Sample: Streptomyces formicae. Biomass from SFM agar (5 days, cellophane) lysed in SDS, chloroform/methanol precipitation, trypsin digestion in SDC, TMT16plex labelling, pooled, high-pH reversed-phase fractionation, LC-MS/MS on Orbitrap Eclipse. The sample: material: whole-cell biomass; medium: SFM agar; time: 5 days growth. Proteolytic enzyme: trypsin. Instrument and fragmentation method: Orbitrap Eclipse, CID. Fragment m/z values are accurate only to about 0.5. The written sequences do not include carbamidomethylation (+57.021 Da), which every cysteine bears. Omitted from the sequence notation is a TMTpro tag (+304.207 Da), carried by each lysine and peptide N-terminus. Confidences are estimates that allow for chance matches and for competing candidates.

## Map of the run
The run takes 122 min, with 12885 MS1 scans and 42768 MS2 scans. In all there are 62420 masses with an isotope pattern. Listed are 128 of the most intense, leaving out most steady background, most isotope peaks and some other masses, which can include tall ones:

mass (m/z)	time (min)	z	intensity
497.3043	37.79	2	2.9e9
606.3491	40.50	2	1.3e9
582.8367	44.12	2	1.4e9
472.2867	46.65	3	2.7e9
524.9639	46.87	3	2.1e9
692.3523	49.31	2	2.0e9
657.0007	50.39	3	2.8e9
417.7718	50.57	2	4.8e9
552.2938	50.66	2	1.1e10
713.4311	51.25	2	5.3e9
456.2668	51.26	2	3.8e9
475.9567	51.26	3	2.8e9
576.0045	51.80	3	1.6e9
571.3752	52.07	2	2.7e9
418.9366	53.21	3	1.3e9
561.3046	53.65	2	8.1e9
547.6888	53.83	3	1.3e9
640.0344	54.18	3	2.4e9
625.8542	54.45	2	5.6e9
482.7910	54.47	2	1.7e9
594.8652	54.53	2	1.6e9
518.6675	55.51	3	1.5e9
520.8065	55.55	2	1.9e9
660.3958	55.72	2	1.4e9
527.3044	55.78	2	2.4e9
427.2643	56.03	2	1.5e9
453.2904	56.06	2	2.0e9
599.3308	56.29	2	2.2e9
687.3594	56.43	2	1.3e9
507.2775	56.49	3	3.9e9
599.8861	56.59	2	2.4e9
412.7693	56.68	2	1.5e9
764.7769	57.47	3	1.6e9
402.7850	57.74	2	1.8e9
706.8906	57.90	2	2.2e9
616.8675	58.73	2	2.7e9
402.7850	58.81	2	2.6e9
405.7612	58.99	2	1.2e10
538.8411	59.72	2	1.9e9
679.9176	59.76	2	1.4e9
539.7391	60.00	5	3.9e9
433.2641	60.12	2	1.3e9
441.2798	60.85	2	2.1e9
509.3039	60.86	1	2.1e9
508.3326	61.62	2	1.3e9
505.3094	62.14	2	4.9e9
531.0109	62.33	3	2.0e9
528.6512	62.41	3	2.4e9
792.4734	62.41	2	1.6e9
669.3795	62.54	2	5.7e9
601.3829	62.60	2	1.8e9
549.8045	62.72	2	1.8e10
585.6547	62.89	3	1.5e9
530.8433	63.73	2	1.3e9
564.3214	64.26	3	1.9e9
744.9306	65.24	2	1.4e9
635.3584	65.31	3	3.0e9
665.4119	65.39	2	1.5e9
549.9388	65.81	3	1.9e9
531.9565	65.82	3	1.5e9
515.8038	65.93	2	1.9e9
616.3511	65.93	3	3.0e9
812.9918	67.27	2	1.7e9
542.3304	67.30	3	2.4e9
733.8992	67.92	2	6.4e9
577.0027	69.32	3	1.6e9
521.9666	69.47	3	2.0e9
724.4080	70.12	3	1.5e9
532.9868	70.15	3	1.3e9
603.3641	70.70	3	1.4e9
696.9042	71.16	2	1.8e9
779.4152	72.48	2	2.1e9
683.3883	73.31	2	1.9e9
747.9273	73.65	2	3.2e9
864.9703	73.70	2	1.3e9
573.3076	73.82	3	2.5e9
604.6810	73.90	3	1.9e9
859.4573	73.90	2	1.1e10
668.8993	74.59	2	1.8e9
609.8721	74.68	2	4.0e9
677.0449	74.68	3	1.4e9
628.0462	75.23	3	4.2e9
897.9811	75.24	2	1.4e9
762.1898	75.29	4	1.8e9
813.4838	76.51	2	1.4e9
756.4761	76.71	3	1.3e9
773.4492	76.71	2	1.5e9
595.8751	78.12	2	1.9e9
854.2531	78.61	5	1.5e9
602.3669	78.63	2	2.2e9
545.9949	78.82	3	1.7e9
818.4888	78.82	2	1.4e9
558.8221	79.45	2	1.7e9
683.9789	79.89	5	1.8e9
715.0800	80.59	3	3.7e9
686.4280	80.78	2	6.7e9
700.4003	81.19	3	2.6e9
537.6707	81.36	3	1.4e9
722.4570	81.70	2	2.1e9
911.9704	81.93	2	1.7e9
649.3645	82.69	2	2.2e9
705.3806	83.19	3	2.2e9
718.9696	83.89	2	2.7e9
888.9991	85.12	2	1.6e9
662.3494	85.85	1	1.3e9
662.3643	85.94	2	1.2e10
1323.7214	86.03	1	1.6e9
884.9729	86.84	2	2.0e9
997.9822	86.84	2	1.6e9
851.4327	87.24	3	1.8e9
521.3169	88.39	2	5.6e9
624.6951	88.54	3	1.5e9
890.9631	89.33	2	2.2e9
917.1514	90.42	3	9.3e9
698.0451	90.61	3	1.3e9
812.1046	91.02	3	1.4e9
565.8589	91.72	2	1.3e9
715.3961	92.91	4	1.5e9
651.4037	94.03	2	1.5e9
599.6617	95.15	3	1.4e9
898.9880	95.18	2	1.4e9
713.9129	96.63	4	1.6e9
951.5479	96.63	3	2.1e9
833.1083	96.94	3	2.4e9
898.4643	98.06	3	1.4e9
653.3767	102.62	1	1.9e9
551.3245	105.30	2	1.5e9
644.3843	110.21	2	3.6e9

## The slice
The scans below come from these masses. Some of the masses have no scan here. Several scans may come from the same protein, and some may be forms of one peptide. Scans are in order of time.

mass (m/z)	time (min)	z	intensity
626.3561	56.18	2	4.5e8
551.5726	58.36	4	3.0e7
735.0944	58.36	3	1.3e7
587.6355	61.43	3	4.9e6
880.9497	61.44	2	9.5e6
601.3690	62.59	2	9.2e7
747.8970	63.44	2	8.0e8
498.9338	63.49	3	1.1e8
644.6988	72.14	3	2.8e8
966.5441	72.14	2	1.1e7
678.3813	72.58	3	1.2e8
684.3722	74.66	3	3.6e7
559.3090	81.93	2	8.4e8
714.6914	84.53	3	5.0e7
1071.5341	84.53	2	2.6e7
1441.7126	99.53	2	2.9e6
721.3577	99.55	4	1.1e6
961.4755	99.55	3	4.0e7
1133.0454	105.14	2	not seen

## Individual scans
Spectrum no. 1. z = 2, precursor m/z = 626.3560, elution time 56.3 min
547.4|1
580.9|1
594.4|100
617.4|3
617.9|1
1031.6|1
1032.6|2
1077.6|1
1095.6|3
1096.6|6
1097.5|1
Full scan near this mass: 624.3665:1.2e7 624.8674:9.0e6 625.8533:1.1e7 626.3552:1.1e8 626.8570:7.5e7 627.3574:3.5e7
Fragment annotation:
b2	547.4
b7	1077.6
parent-H2O++	617.4
Assignment: LENM[+15.9949]GLVR, probable, 90%

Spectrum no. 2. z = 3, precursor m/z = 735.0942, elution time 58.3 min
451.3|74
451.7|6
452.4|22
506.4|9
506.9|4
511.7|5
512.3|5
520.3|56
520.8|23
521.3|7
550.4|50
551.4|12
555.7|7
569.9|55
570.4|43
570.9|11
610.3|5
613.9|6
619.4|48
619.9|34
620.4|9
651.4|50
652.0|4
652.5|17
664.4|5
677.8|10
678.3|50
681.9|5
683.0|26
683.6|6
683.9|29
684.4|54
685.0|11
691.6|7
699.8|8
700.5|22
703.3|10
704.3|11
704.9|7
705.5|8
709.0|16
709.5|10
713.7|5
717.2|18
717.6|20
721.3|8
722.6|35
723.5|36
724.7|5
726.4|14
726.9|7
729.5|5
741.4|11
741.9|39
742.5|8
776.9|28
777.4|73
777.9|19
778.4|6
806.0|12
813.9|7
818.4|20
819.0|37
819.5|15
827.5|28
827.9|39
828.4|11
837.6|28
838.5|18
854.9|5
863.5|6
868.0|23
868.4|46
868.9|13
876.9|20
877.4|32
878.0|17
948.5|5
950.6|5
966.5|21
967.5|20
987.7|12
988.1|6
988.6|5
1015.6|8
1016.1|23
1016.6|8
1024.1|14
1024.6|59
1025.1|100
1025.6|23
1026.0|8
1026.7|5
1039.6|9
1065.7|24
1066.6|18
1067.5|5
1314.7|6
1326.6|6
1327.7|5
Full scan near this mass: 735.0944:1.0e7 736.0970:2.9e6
Fragment annotation:
y1	451.3
y2	550.4
y3	651.4
y4	722.6
y5	837.6
y6	966.5
y7	1065.7
b7	1039.6
b7++	520.3
b8++	569.9
b9++	619.4
b10++	684.4
b11++	741.9
b12++	777.4
b13++	827.9
b14++	877.4
y6-H2O	948.5
b13-H2O++	818.4
b14-H2O++	868.0
y2 isotope	551.4
y5 isotope	838.5
y7 isotope	1066.6
Assignment: ARELGAHVVEDATVK, confident, 99%

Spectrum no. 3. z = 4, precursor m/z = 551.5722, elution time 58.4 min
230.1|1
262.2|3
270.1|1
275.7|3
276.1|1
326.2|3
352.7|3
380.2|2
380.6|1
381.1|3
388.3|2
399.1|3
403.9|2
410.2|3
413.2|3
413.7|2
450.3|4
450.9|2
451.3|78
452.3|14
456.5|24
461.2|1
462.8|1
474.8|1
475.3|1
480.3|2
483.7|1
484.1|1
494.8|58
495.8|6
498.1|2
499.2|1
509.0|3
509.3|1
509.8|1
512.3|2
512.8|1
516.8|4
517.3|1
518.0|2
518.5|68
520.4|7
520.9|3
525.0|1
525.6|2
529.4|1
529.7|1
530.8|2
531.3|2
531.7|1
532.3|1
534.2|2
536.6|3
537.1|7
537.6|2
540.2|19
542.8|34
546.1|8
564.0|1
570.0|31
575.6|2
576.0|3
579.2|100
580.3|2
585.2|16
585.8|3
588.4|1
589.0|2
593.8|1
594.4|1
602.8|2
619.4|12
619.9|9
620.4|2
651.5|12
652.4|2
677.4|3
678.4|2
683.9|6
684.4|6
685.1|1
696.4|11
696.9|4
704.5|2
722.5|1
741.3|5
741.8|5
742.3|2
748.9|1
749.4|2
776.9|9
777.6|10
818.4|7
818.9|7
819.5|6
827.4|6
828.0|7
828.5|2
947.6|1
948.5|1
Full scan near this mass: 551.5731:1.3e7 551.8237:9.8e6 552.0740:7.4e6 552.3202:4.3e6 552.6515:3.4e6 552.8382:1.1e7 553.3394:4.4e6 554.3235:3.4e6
Same neutral mass as scan 2, at another charge and at about the same time. Recurring here: scan 2's b7++, b8++, b9++, b10++, b12++ and y1.
Fragment annotation:
y1	451.3
b7++	520.4
b8++	570.0
b9++	619.4
b10++	683.9
b10+++	456.5
b11+++	494.8
b12++	776.9
b12+++	518.5
b14+++	585.2
y3 or y9++	651.5
y1 isotope	452.3
Assignment: ARELGAHVVEDATVK, confident, 99%

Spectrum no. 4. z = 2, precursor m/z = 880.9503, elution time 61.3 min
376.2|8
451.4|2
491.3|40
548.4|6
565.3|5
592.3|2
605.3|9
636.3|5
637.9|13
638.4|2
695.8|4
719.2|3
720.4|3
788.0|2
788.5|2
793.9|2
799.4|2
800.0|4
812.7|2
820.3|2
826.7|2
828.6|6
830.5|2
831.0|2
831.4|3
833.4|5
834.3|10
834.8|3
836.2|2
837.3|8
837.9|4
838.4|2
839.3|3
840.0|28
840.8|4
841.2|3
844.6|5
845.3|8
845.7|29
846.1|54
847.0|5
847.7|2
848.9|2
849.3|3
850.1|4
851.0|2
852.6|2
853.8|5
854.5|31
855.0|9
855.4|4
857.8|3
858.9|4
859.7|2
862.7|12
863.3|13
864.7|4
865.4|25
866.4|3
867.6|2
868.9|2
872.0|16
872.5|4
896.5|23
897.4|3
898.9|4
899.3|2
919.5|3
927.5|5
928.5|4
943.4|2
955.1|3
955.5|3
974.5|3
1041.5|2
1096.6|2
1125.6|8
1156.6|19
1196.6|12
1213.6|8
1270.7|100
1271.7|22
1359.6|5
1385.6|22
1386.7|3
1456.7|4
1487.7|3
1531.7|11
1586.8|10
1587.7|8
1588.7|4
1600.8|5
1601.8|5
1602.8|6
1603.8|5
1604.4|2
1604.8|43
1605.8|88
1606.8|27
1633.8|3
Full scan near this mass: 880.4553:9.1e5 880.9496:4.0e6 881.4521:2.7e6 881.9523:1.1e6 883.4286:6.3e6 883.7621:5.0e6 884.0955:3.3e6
Fragment annotation:
y4	565.3
y5	636.3
y6	799.4
y7	896.5
y9	1156.6
y10	1213.6
y11	1270.7
y12	1385.6
b1	376.2
b2	491.3
b4	605.3
b6	865.4
b8	1125.6
b9	1196.6
b10	1359.6
b11	1487.7
b12	1586.8
y8-H2O	1041.5
parent-H2O++	872.0
b6 isotope	866.4
y7 isotope	897.4
y11 isotope	1271.7
y12 isotope	1386.7
b12 isotope	1587.7
Assignment: ADGGPYPYAYQVR, confident, 99%

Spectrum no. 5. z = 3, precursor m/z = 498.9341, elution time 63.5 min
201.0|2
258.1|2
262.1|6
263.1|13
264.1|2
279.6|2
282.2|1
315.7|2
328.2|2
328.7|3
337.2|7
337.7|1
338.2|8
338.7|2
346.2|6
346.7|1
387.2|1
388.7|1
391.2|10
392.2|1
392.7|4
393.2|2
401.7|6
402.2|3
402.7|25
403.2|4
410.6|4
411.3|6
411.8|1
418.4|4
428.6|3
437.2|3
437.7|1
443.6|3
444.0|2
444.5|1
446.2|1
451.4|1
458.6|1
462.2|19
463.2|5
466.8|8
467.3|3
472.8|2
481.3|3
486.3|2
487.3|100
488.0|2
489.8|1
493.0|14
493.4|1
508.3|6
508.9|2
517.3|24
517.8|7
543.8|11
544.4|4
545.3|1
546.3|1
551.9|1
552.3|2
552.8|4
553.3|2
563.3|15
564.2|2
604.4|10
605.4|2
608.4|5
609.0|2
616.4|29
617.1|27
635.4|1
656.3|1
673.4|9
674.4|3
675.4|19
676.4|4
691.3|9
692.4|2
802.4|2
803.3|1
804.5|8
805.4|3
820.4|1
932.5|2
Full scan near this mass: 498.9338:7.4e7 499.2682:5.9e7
Fragment annotation:
y2	262.1
y3	391.2
y4	462.2
y5	563.3
y6	691.3
y6++	346.2
y7++	410.6
b1	418.4
b2	604.4
b3	675.4
b4	804.5
b5++	466.8
b6++	517.3
b7++	552.8
y6-H2O	673.4
y6-H2O++	337.2
y7-H2O++	401.7
b6-H2O++	508.3
b7-H2O++	543.8
b8-H2O++	608.4
parent-H2O+++	493.0
y3 isotope	392.2
y4 isotope	463.2
y5 isotope	564.2
b2 isotope	605.4
y6-H2O isotope	674.4
b3 isotope	676.4
y6 isotope	692.4
b4 isotope	805.4
Assignment: LWAEQTAESR, confident, 99%

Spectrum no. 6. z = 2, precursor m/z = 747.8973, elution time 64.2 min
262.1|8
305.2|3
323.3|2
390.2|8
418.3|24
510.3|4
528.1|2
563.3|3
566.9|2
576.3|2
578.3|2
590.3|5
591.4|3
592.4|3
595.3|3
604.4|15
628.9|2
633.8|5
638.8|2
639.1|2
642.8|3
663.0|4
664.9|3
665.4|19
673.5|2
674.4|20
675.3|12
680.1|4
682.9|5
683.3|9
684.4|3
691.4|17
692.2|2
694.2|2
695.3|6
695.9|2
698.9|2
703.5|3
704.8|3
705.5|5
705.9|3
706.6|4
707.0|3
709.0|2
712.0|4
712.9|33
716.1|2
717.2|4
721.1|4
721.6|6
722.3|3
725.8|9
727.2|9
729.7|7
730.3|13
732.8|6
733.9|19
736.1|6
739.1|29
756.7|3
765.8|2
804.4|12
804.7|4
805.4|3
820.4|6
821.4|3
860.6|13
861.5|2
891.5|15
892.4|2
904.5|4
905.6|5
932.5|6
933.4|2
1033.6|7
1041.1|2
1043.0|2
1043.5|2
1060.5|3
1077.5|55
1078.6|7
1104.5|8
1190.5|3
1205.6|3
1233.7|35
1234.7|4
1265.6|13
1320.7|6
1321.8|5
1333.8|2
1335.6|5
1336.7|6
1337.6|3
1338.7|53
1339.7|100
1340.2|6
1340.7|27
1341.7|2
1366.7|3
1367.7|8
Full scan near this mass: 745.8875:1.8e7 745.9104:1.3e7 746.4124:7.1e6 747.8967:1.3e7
Same neutral mass as scan 5, in a different charge state. The peaks in common include that scan's b1, b2, b4, y2, y5 and y6.
Fragment annotation:
y2	262.1
y5	563.3
y6	691.4
y7	820.4
y8	891.5
y9	1077.5
b1	418.3
b2	604.4
b4	804.4
b5	932.5
b6	1033.6
b7	1104.5
b8	1233.7
b9	1320.7
y6-NH3	674.4
y9-NH3	1060.5
a1	390.2
a2	576.3
a5	904.5
parent-H2O++	739.1
y6-NH3 isotope	675.3
y6 isotope	692.2
y7 isotope	821.4
y8 isotope	892.4
b5 isotope	933.4
y9 isotope	1078.6
b8 isotope	1234.7
b9 isotope	1321.8
Assignment: LWAEQTAESR, confident, 99%

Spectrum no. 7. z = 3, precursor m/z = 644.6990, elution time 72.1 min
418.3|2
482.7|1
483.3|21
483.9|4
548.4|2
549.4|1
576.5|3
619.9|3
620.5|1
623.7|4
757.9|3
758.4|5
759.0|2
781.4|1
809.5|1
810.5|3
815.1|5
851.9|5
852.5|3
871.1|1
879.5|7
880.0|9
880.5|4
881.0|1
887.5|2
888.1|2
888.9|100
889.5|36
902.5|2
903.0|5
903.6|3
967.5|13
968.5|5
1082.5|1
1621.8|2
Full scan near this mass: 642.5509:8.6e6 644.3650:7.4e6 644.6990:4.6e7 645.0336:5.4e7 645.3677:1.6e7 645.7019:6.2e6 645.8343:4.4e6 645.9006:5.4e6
Fragment annotation:
y6	781.4
y7	967.5
y8	1082.5
y9++	757.9
b1	418.3
b3++	483.3
b4++	576.5
b5++	619.9
b8++	815.1
b9++	879.5
y7 isotope	968.5
Assignment: IKDWSYNLER, confident, 99%

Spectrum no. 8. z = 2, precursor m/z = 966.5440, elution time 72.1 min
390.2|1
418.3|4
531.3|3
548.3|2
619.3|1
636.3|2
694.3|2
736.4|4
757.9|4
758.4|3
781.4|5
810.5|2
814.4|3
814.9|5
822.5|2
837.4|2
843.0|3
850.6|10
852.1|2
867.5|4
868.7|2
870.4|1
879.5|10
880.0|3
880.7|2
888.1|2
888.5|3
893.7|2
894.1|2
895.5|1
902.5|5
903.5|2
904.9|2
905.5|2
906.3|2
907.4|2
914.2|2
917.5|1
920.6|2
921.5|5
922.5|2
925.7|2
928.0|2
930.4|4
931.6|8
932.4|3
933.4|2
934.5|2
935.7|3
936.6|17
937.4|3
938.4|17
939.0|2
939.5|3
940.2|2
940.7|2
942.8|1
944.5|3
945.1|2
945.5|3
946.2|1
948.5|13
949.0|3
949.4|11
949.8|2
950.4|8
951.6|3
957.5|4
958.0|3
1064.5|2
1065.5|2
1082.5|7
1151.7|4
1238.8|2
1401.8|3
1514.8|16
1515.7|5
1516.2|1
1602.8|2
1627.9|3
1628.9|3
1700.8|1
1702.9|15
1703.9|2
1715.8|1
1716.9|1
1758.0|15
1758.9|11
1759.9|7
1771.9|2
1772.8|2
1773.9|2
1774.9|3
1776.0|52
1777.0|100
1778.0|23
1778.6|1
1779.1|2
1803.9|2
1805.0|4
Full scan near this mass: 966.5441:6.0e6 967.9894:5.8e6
Same neutral mass as scan 7, at another charge and at about the same time. Shared peaks include that scan's b1, b9++, y6 and y8.
Fragment annotation:
y4	531.3
y5	694.3
y6	781.4
y8	1082.5
y9	1514.8
b1	418.3
b2	850.6
b4	1151.7
b5	1238.8
b6	1401.8
b8	1628.9
b9	1758.0
b9++	879.5
b3-NH3	948.5
parent-H2O++	957.5
b9 isotope	1758.9
Assignment: IKDWSYNLER, confident, 99%

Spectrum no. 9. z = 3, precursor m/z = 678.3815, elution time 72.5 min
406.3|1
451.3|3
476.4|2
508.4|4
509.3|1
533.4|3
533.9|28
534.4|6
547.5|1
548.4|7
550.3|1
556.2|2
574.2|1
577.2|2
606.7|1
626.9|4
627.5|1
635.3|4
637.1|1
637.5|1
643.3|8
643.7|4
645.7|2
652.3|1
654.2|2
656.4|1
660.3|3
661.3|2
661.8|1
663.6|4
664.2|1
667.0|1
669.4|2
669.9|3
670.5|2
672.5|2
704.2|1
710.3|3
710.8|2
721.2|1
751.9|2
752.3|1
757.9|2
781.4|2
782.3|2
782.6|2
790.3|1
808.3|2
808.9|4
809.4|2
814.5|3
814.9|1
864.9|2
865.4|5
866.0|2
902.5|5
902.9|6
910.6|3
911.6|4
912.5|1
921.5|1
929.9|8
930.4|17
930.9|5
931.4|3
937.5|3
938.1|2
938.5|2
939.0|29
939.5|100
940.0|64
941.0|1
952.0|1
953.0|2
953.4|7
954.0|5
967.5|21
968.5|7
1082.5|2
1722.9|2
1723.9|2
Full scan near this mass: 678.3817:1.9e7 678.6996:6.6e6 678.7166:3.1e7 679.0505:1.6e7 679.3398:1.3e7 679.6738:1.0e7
Compared with scan 7, this peptide measures about 101.05 Da heavier. Recurring here: that scan's y6, y7 and y9++. Moved by the same mass, divided by the ion's charge: that scan's b3++ to 533.9 (b4++ here), b4++ to 626.9 (b5++ here), b8++ to 865.4 (b9++ here), b9++ to 930.4 (b10++ here).
Fragment annotation:
y6	781.4
y7	967.5
y9++	757.9
y10++	814.5
b3++	476.4
b4++	533.9
b5++	626.9
b8++	808.9
b9++	865.4
b10++	930.4
parent-H2O+++	672.5
y7 isotope	968.5
Assignment: TIKDWSYNLER, confident, 99%

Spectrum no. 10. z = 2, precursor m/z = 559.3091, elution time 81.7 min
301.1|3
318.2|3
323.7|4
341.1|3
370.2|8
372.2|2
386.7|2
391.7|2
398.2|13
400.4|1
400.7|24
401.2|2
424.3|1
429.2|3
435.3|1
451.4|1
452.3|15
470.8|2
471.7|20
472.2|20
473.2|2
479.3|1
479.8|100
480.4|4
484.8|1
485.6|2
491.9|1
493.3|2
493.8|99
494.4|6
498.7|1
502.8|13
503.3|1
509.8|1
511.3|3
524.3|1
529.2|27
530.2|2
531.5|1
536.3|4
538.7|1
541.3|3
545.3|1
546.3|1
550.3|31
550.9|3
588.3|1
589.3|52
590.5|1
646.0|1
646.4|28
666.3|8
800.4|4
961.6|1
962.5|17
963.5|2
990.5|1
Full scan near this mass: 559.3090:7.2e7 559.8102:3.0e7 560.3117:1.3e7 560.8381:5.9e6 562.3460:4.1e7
Fragment annotation:
y2	318.2
y4	472.2
y5	529.2
y6	666.3
b1	452.3
b2	589.3
b3	646.4
b4++	372.2
b5	800.4
b5++	400.7
b6++	493.8
y2-NH3	301.1
y5-H2O	511.3
parent-H2O++	550.3
y4 isotope	473.2
y5 isotope	530.2
b2 isotope	590.5
Assignment: FHGPGWL, confident, 99%

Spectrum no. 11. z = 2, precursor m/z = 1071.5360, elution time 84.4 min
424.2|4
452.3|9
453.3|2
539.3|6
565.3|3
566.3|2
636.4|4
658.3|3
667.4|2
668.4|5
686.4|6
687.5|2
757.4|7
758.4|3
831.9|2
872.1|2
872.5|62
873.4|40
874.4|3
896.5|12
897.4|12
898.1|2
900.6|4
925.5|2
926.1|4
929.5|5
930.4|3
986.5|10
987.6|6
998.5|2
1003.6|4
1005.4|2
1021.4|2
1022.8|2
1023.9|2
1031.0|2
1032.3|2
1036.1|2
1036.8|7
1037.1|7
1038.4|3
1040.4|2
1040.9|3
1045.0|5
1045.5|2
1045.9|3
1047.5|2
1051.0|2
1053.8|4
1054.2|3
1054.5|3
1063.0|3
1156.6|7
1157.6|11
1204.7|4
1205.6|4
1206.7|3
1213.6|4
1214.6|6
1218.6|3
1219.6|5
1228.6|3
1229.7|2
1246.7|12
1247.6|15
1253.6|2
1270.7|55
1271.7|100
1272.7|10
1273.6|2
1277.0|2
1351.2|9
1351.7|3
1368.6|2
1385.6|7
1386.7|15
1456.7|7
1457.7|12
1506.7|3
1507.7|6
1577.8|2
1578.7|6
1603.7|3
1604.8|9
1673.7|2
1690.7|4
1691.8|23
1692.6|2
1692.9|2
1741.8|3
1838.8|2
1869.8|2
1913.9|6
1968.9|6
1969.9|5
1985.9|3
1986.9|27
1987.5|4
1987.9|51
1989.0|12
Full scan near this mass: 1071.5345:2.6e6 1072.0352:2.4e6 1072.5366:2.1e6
Relative to scan 4, the neutral mass is about 381.17 Da heavier. Shared peaks include that scan's y4, y5, y7, y9, y10, y11 and y12. Moved by the same mass: scan 4's b1 to 757.4 (b4 here), b2 to 872.5 (b5 here), b4 to 986.5 (b7 here), b6 to 1246.7 (b9 here), b8 to 1506.7 (b11 here).
Fragment annotation:
y4	565.3
y5	636.4
y7	896.5
y9	1156.6
y10	1213.6
y11	1270.7
y12	1385.6
y13	1456.7
y14	1603.7
y15	1690.7
b1	452.3
b2	539.3
b3	686.4
b4	757.4
b5	872.5
b6	929.5
b7	986.5
b9	1246.7
b11	1506.7
b12	1577.8
y15-NH3	1673.7
b3-H2O	668.4
b9-H2O	1228.6
a1	424.2
a3	658.3
a9	1218.6
b1 isotope	453.3
b3 isotope	687.5
b4 isotope	758.4
b5 isotope	873.4
b6 isotope	930.4
b7 isotope	987.6
b9-H2O isotope	1229.7
Assignment: FSFADGGPYPYAYQVR, confident, 99%

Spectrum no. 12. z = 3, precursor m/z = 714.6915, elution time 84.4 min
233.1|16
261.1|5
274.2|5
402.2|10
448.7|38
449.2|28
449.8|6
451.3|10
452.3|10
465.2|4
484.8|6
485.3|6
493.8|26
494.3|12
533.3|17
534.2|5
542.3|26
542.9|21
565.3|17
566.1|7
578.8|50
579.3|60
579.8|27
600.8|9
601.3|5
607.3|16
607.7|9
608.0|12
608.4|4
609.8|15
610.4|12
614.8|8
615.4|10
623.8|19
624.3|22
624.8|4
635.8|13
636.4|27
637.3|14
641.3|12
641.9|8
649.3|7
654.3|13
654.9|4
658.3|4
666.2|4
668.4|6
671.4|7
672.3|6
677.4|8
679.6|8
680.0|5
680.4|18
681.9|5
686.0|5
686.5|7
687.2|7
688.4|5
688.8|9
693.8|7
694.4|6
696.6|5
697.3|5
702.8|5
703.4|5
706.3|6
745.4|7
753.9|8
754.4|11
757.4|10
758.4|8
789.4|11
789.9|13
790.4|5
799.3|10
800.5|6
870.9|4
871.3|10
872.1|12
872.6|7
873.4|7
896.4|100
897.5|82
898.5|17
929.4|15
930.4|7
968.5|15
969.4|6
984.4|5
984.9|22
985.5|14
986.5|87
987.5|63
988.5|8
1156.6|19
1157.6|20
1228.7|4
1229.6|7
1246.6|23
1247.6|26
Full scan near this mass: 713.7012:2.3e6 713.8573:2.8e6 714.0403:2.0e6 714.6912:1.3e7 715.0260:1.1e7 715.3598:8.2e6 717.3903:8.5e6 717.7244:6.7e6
The same neutral mass as scan 11, at another charge and at about the same time. Recurring here: scan 11's b4, b6, b7, b9, y4, y5, y7 and y9.
Fragment annotation:
y2	274.2
y3	402.2
y4	565.3
y5	636.4
y6	799.3
y7	896.4
y7++	448.7
y9	1156.6
y9++	579.3
y10++	607.3
y11++	635.8
b1	452.3
b4	757.4
b6	929.4
b7	986.5
b8++	542.3
b9	1246.6
b9++	624.3
b11++	754.4
b12++	789.4
b13++	870.9
b15++	984.4
b3-H2O	668.4
b7-H2O	968.5
b8-H2O++	533.3
b9-H2O++	614.8
a3	658.3
y5 isotope	637.3
y6 isotope	800.5
b6 isotope	930.4
b7-H2O isotope	969.4
b7 isotope	987.5
Assignment: FSFADGGPYPYAYQVR, confident, 99%

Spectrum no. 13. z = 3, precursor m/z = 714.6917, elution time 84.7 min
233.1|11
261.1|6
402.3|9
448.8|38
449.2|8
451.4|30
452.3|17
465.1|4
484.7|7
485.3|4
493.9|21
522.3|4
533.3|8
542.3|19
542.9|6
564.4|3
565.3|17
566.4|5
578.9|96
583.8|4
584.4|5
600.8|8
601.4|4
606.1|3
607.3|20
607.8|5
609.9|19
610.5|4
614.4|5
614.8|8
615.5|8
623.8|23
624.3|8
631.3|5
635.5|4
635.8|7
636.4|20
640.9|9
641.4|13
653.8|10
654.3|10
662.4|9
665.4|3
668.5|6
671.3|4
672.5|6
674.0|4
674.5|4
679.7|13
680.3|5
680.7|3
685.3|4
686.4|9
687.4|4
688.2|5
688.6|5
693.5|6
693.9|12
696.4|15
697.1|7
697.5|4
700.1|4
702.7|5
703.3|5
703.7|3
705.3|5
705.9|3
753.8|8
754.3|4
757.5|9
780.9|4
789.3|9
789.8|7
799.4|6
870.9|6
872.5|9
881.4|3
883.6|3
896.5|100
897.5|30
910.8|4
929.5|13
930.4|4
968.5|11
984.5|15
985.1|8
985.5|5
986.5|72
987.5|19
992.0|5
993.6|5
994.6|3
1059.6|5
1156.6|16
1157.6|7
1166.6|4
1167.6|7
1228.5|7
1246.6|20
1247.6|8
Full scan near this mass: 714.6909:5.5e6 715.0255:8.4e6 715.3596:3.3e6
Same precursor as scan 12 and at about the same time. The peaks in common include scan 12's y5, y6, y7, y7++, y9, y9++, y10++ and y11++.
Fragment annotation:
y3	402.3
y4	565.3
y5	636.4
y6	799.4
y7	896.5
y7++	448.8
y8	1059.6
y9	1156.6
y9++	578.9
y10++	607.3
y11++	635.8
y12++	693.5
b3	686.4
b4	757.5
b5	872.5
b6	929.5
b7	986.5
b7++	493.9
b8++	542.3
b9	1246.6
b9++	623.8
b11++	753.8
b12++	789.3
b13++	870.9
b15++	984.5
b7-H2O	968.5
b9-H2O++	614.8
y4 isotope	566.4
b3 isotope	687.4
y7 isotope	897.5
b6 isotope	930.4
b7 isotope	987.5
y9 isotope	1157.6
b9 isotope	1247.6
Assignment: FSFADGGPYPYAYQVR, confident, 99%

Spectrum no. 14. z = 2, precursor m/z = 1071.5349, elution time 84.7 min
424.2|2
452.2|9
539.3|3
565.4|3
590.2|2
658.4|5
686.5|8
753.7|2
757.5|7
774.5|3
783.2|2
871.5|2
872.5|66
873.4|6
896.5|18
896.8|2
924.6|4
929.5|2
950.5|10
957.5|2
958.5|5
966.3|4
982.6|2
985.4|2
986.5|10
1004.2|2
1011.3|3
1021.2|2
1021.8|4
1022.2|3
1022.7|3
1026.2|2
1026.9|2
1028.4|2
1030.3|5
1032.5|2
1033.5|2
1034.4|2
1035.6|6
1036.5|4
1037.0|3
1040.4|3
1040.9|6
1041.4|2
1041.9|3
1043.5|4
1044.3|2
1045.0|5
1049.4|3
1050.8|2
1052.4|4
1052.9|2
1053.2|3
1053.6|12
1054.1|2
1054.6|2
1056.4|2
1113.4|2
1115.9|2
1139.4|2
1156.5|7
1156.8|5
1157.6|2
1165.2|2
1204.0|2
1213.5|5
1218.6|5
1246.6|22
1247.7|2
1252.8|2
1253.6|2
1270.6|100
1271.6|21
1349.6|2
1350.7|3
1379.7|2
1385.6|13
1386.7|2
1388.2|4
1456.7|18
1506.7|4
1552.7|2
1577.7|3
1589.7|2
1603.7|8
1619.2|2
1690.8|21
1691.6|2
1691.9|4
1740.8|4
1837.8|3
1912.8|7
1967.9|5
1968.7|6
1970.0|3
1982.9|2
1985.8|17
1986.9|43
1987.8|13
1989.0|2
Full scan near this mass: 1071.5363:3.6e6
Same neutral mass as scan 13, in a different charge state and at about the same time. Shared peaks include that scan's b4, b5, b6, b7, b9, y4, y7 and y9.
Fragment annotation:
y4	565.4
y7	896.5
y9	1156.5
y10	1213.5
y11	1270.6
y12	1385.6
y13	1456.7
y14	1603.7
y15	1690.8
b1	452.2
b2	539.3
b3	686.5
b4	757.5
b5	872.5
b6	929.5
b7	986.5
b9	1246.6
b11	1506.7
b12	1577.7
b13	1740.8
b15	1967.9
a3	658.4
a7	958.5
a9	1218.6
b5 isotope	873.4
b9 isotope	1247.7
y11 isotope	1271.6
y12 isotope	1386.7
y15 isotope	1691.6
b15 isotope	1968.7
Assignment: FSFADGGPYPYAYQVR, confident, 99%

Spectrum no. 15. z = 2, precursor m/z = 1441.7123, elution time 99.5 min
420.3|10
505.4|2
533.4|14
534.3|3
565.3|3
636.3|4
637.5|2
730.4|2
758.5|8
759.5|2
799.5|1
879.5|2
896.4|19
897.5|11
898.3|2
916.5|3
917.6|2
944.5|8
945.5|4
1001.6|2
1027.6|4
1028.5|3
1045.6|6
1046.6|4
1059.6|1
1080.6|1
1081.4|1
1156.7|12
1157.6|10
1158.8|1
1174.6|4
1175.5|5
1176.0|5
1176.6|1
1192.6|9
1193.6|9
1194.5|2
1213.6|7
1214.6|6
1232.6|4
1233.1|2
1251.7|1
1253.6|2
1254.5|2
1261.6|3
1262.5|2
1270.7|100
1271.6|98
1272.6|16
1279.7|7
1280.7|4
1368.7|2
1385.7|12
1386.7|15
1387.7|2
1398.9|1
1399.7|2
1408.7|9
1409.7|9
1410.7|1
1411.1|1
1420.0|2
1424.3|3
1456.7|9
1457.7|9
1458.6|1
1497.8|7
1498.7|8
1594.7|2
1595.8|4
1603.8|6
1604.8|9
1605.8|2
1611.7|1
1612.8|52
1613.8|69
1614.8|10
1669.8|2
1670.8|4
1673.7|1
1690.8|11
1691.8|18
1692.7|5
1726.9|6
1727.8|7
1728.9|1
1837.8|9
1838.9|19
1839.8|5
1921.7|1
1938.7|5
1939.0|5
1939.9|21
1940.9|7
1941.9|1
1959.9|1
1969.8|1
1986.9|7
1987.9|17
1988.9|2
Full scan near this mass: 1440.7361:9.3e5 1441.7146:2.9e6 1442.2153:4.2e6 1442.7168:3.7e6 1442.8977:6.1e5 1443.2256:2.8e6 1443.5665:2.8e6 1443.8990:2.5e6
Against scan 11, this peptide measures about 740.35 Da heavier. Recurring here: that scan's y7, y9, y10, y11, y12, y13, y14 and y15. Shifted by that mass: scan 11's b1 to 1192.6 (b7 here), b2 to 1279.7 (b8 here), b4 to 1497.8 (b10 here), b5 to 1612.8 (b11 here), b6 to 1669.8 (b12 here).
Fragment annotation:
y4	565.3
y5	636.3
y7	896.4
y9	1156.7
y10	1213.6
y11	1270.7
y12	1385.7
y13	1456.7
y14	1603.8
y15	1690.8
y16	1837.8
y17	1939.0
b1	420.3
b2	533.4
b4	758.5
b5	944.5
b6	1045.6
b7	1192.6
b8	1279.7
b10	1497.8
b11	1612.8
b12	1669.8
b13	1726.9
b15	1986.9
b6-H2O	1027.6
b7-H2O	1174.6
b8-H2O	1261.6
b9-H2O	1408.7
b9-NH3	1409.7
b11-H2O	1594.7
b11-NH3	1595.8
a2	505.4
a5	916.5
b2 isotope	534.3
y5 isotope	637.5
b4 isotope	759.5
y7 isotope	897.5
b5 isotope	945.5
b6 isotope	1046.6
y9 isotope	1157.6
y10 isotope	1214.6
b8-H2O isotope	1262.5
y11 isotope	1271.6
b8 isotope	1280.7
b9-NH3 isotope	1410.7
y13 isotope	1457.7
b13 isotope	1727.8
Assignment: DLPQWTFSFADGGPYPYAYQVR, confident, 99%

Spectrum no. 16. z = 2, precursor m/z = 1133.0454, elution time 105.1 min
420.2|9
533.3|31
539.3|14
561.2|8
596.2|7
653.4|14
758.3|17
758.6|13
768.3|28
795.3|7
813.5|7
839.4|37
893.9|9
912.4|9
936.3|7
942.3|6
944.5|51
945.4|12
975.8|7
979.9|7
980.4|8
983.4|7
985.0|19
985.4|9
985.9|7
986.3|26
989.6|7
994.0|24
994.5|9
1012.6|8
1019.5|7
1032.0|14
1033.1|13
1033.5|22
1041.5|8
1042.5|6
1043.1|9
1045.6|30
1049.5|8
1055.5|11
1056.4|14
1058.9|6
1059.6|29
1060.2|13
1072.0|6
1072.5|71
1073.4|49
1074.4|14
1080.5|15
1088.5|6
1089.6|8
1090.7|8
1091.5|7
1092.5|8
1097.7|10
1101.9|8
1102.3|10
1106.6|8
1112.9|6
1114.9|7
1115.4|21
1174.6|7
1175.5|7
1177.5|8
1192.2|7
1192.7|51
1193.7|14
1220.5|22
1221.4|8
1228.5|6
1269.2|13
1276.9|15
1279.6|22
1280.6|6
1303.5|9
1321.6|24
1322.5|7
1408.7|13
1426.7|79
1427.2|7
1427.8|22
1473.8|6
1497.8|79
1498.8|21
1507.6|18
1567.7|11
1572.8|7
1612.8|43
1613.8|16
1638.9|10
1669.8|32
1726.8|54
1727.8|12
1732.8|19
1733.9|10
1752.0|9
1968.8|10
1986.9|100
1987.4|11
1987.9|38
Compared with scan 15, this peptide measures about 617.33 Da lighter. Recurring here: that scan's b6, b7, b8, b10, b11, b12, b13 and b15. Shifted by that mass: that scan's y9 to 539.3 (y4 here), y10 to 596.2 (y5 here), y11 to 653.4 (y6 here), y12 to 768.3 (y7 here), y13 to 839.4 (y8 here).
Fragment annotation:
y4	539.3
y5	596.2
y6	653.4
y7	768.3
y8	839.4
y9	986.3
y11	1220.5
y12	1321.6
y13	1507.6
y15	1732.8
b1	420.2
b2	533.3
b4	758.3
b5	944.5
b6	1045.6
b7	1192.7
b8	1279.6
b9	1426.7
b10	1497.8
b11	1612.8
b12	1669.8
b13	1726.8
b15	1986.9
y10-H2O	1055.5
y12-H2O	1303.5
b7-H2O	1174.6
b9-H2O	1408.7
b5 isotope	945.4
b7 isotope	1193.7
y11 isotope	1221.4
b8 isotope	1280.6
y12 isotope	1322.5
b10 isotope	1498.8
b11 isotope	1613.8
b13 isotope	1727.8
y15 isotope	1733.9
Assignment: DLPQWTFSFADGGPYPY, confident, 99%

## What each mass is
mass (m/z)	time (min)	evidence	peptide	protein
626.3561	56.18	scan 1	LENM[+15.9949]GLVR	FAD-binding protein (A0A291QJE3)
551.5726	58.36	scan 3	ARELGAHVVEDATVK	FAD-binding protein (A0A291QJE3)
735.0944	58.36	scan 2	ARELGAHVVEDATVK	FAD-binding protein (A0A291QJE3)
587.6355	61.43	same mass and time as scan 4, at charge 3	ADGGPYPYAYQVR	FAD-binding protein (A0A291QJE3)
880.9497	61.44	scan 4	ADGGPYPYAYQVR	FAD-binding protein (A0A291QJE3)
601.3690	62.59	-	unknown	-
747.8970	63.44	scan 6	LWAEQTAESR	FAD-binding protein (A0A291QJE3)
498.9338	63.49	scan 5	LWAEQTAESR	FAD-binding protein (A0A291QJE3)
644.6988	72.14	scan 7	IKDWSYNLER	FAD-binding protein (A0A291QJE3)
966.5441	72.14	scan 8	IKDWSYNLER	FAD-binding protein (A0A291QJE3)
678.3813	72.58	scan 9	TIKDWSYNLER	FAD-binding protein (A0A291QJE3)
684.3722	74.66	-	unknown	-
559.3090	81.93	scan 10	FHGPGWL	FAD-binding protein (A0A291QJE3)
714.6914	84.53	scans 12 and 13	FSFADGGPYPYAYQVR	FAD-binding protein (A0A291QJE3)
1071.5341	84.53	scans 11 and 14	FSFADGGPYPYAYQVR	FAD-binding protein (A0A291QJE3)
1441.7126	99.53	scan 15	DLPQWTFSFADGGPYPYAYQVR	FAD-binding protein (A0A291QJE3)
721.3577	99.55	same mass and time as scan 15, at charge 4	DLPQWTFSFADGGPYPYAYQVR	FAD-binding protein (A0A291QJE3)
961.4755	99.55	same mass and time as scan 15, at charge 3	DLPQWTFSFADGGPYPYAYQVR	FAD-binding protein (A0A291QJE3)
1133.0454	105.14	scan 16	DLPQWTFSFADGGPYPY	FAD-binding protein (A0A291QJE3)

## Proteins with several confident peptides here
- Scans 1, 2, 3, 4, 5, 6, 7, 8, 9, 10, 11, 12, 13, 14, 15 and 16: 10 peptides of FAD-binding protein (KY5_6674, A0A291QJE3). These scans cover residues 67-74, 85-106, 118-132, 248-257 and 274-291 of its 430 residues.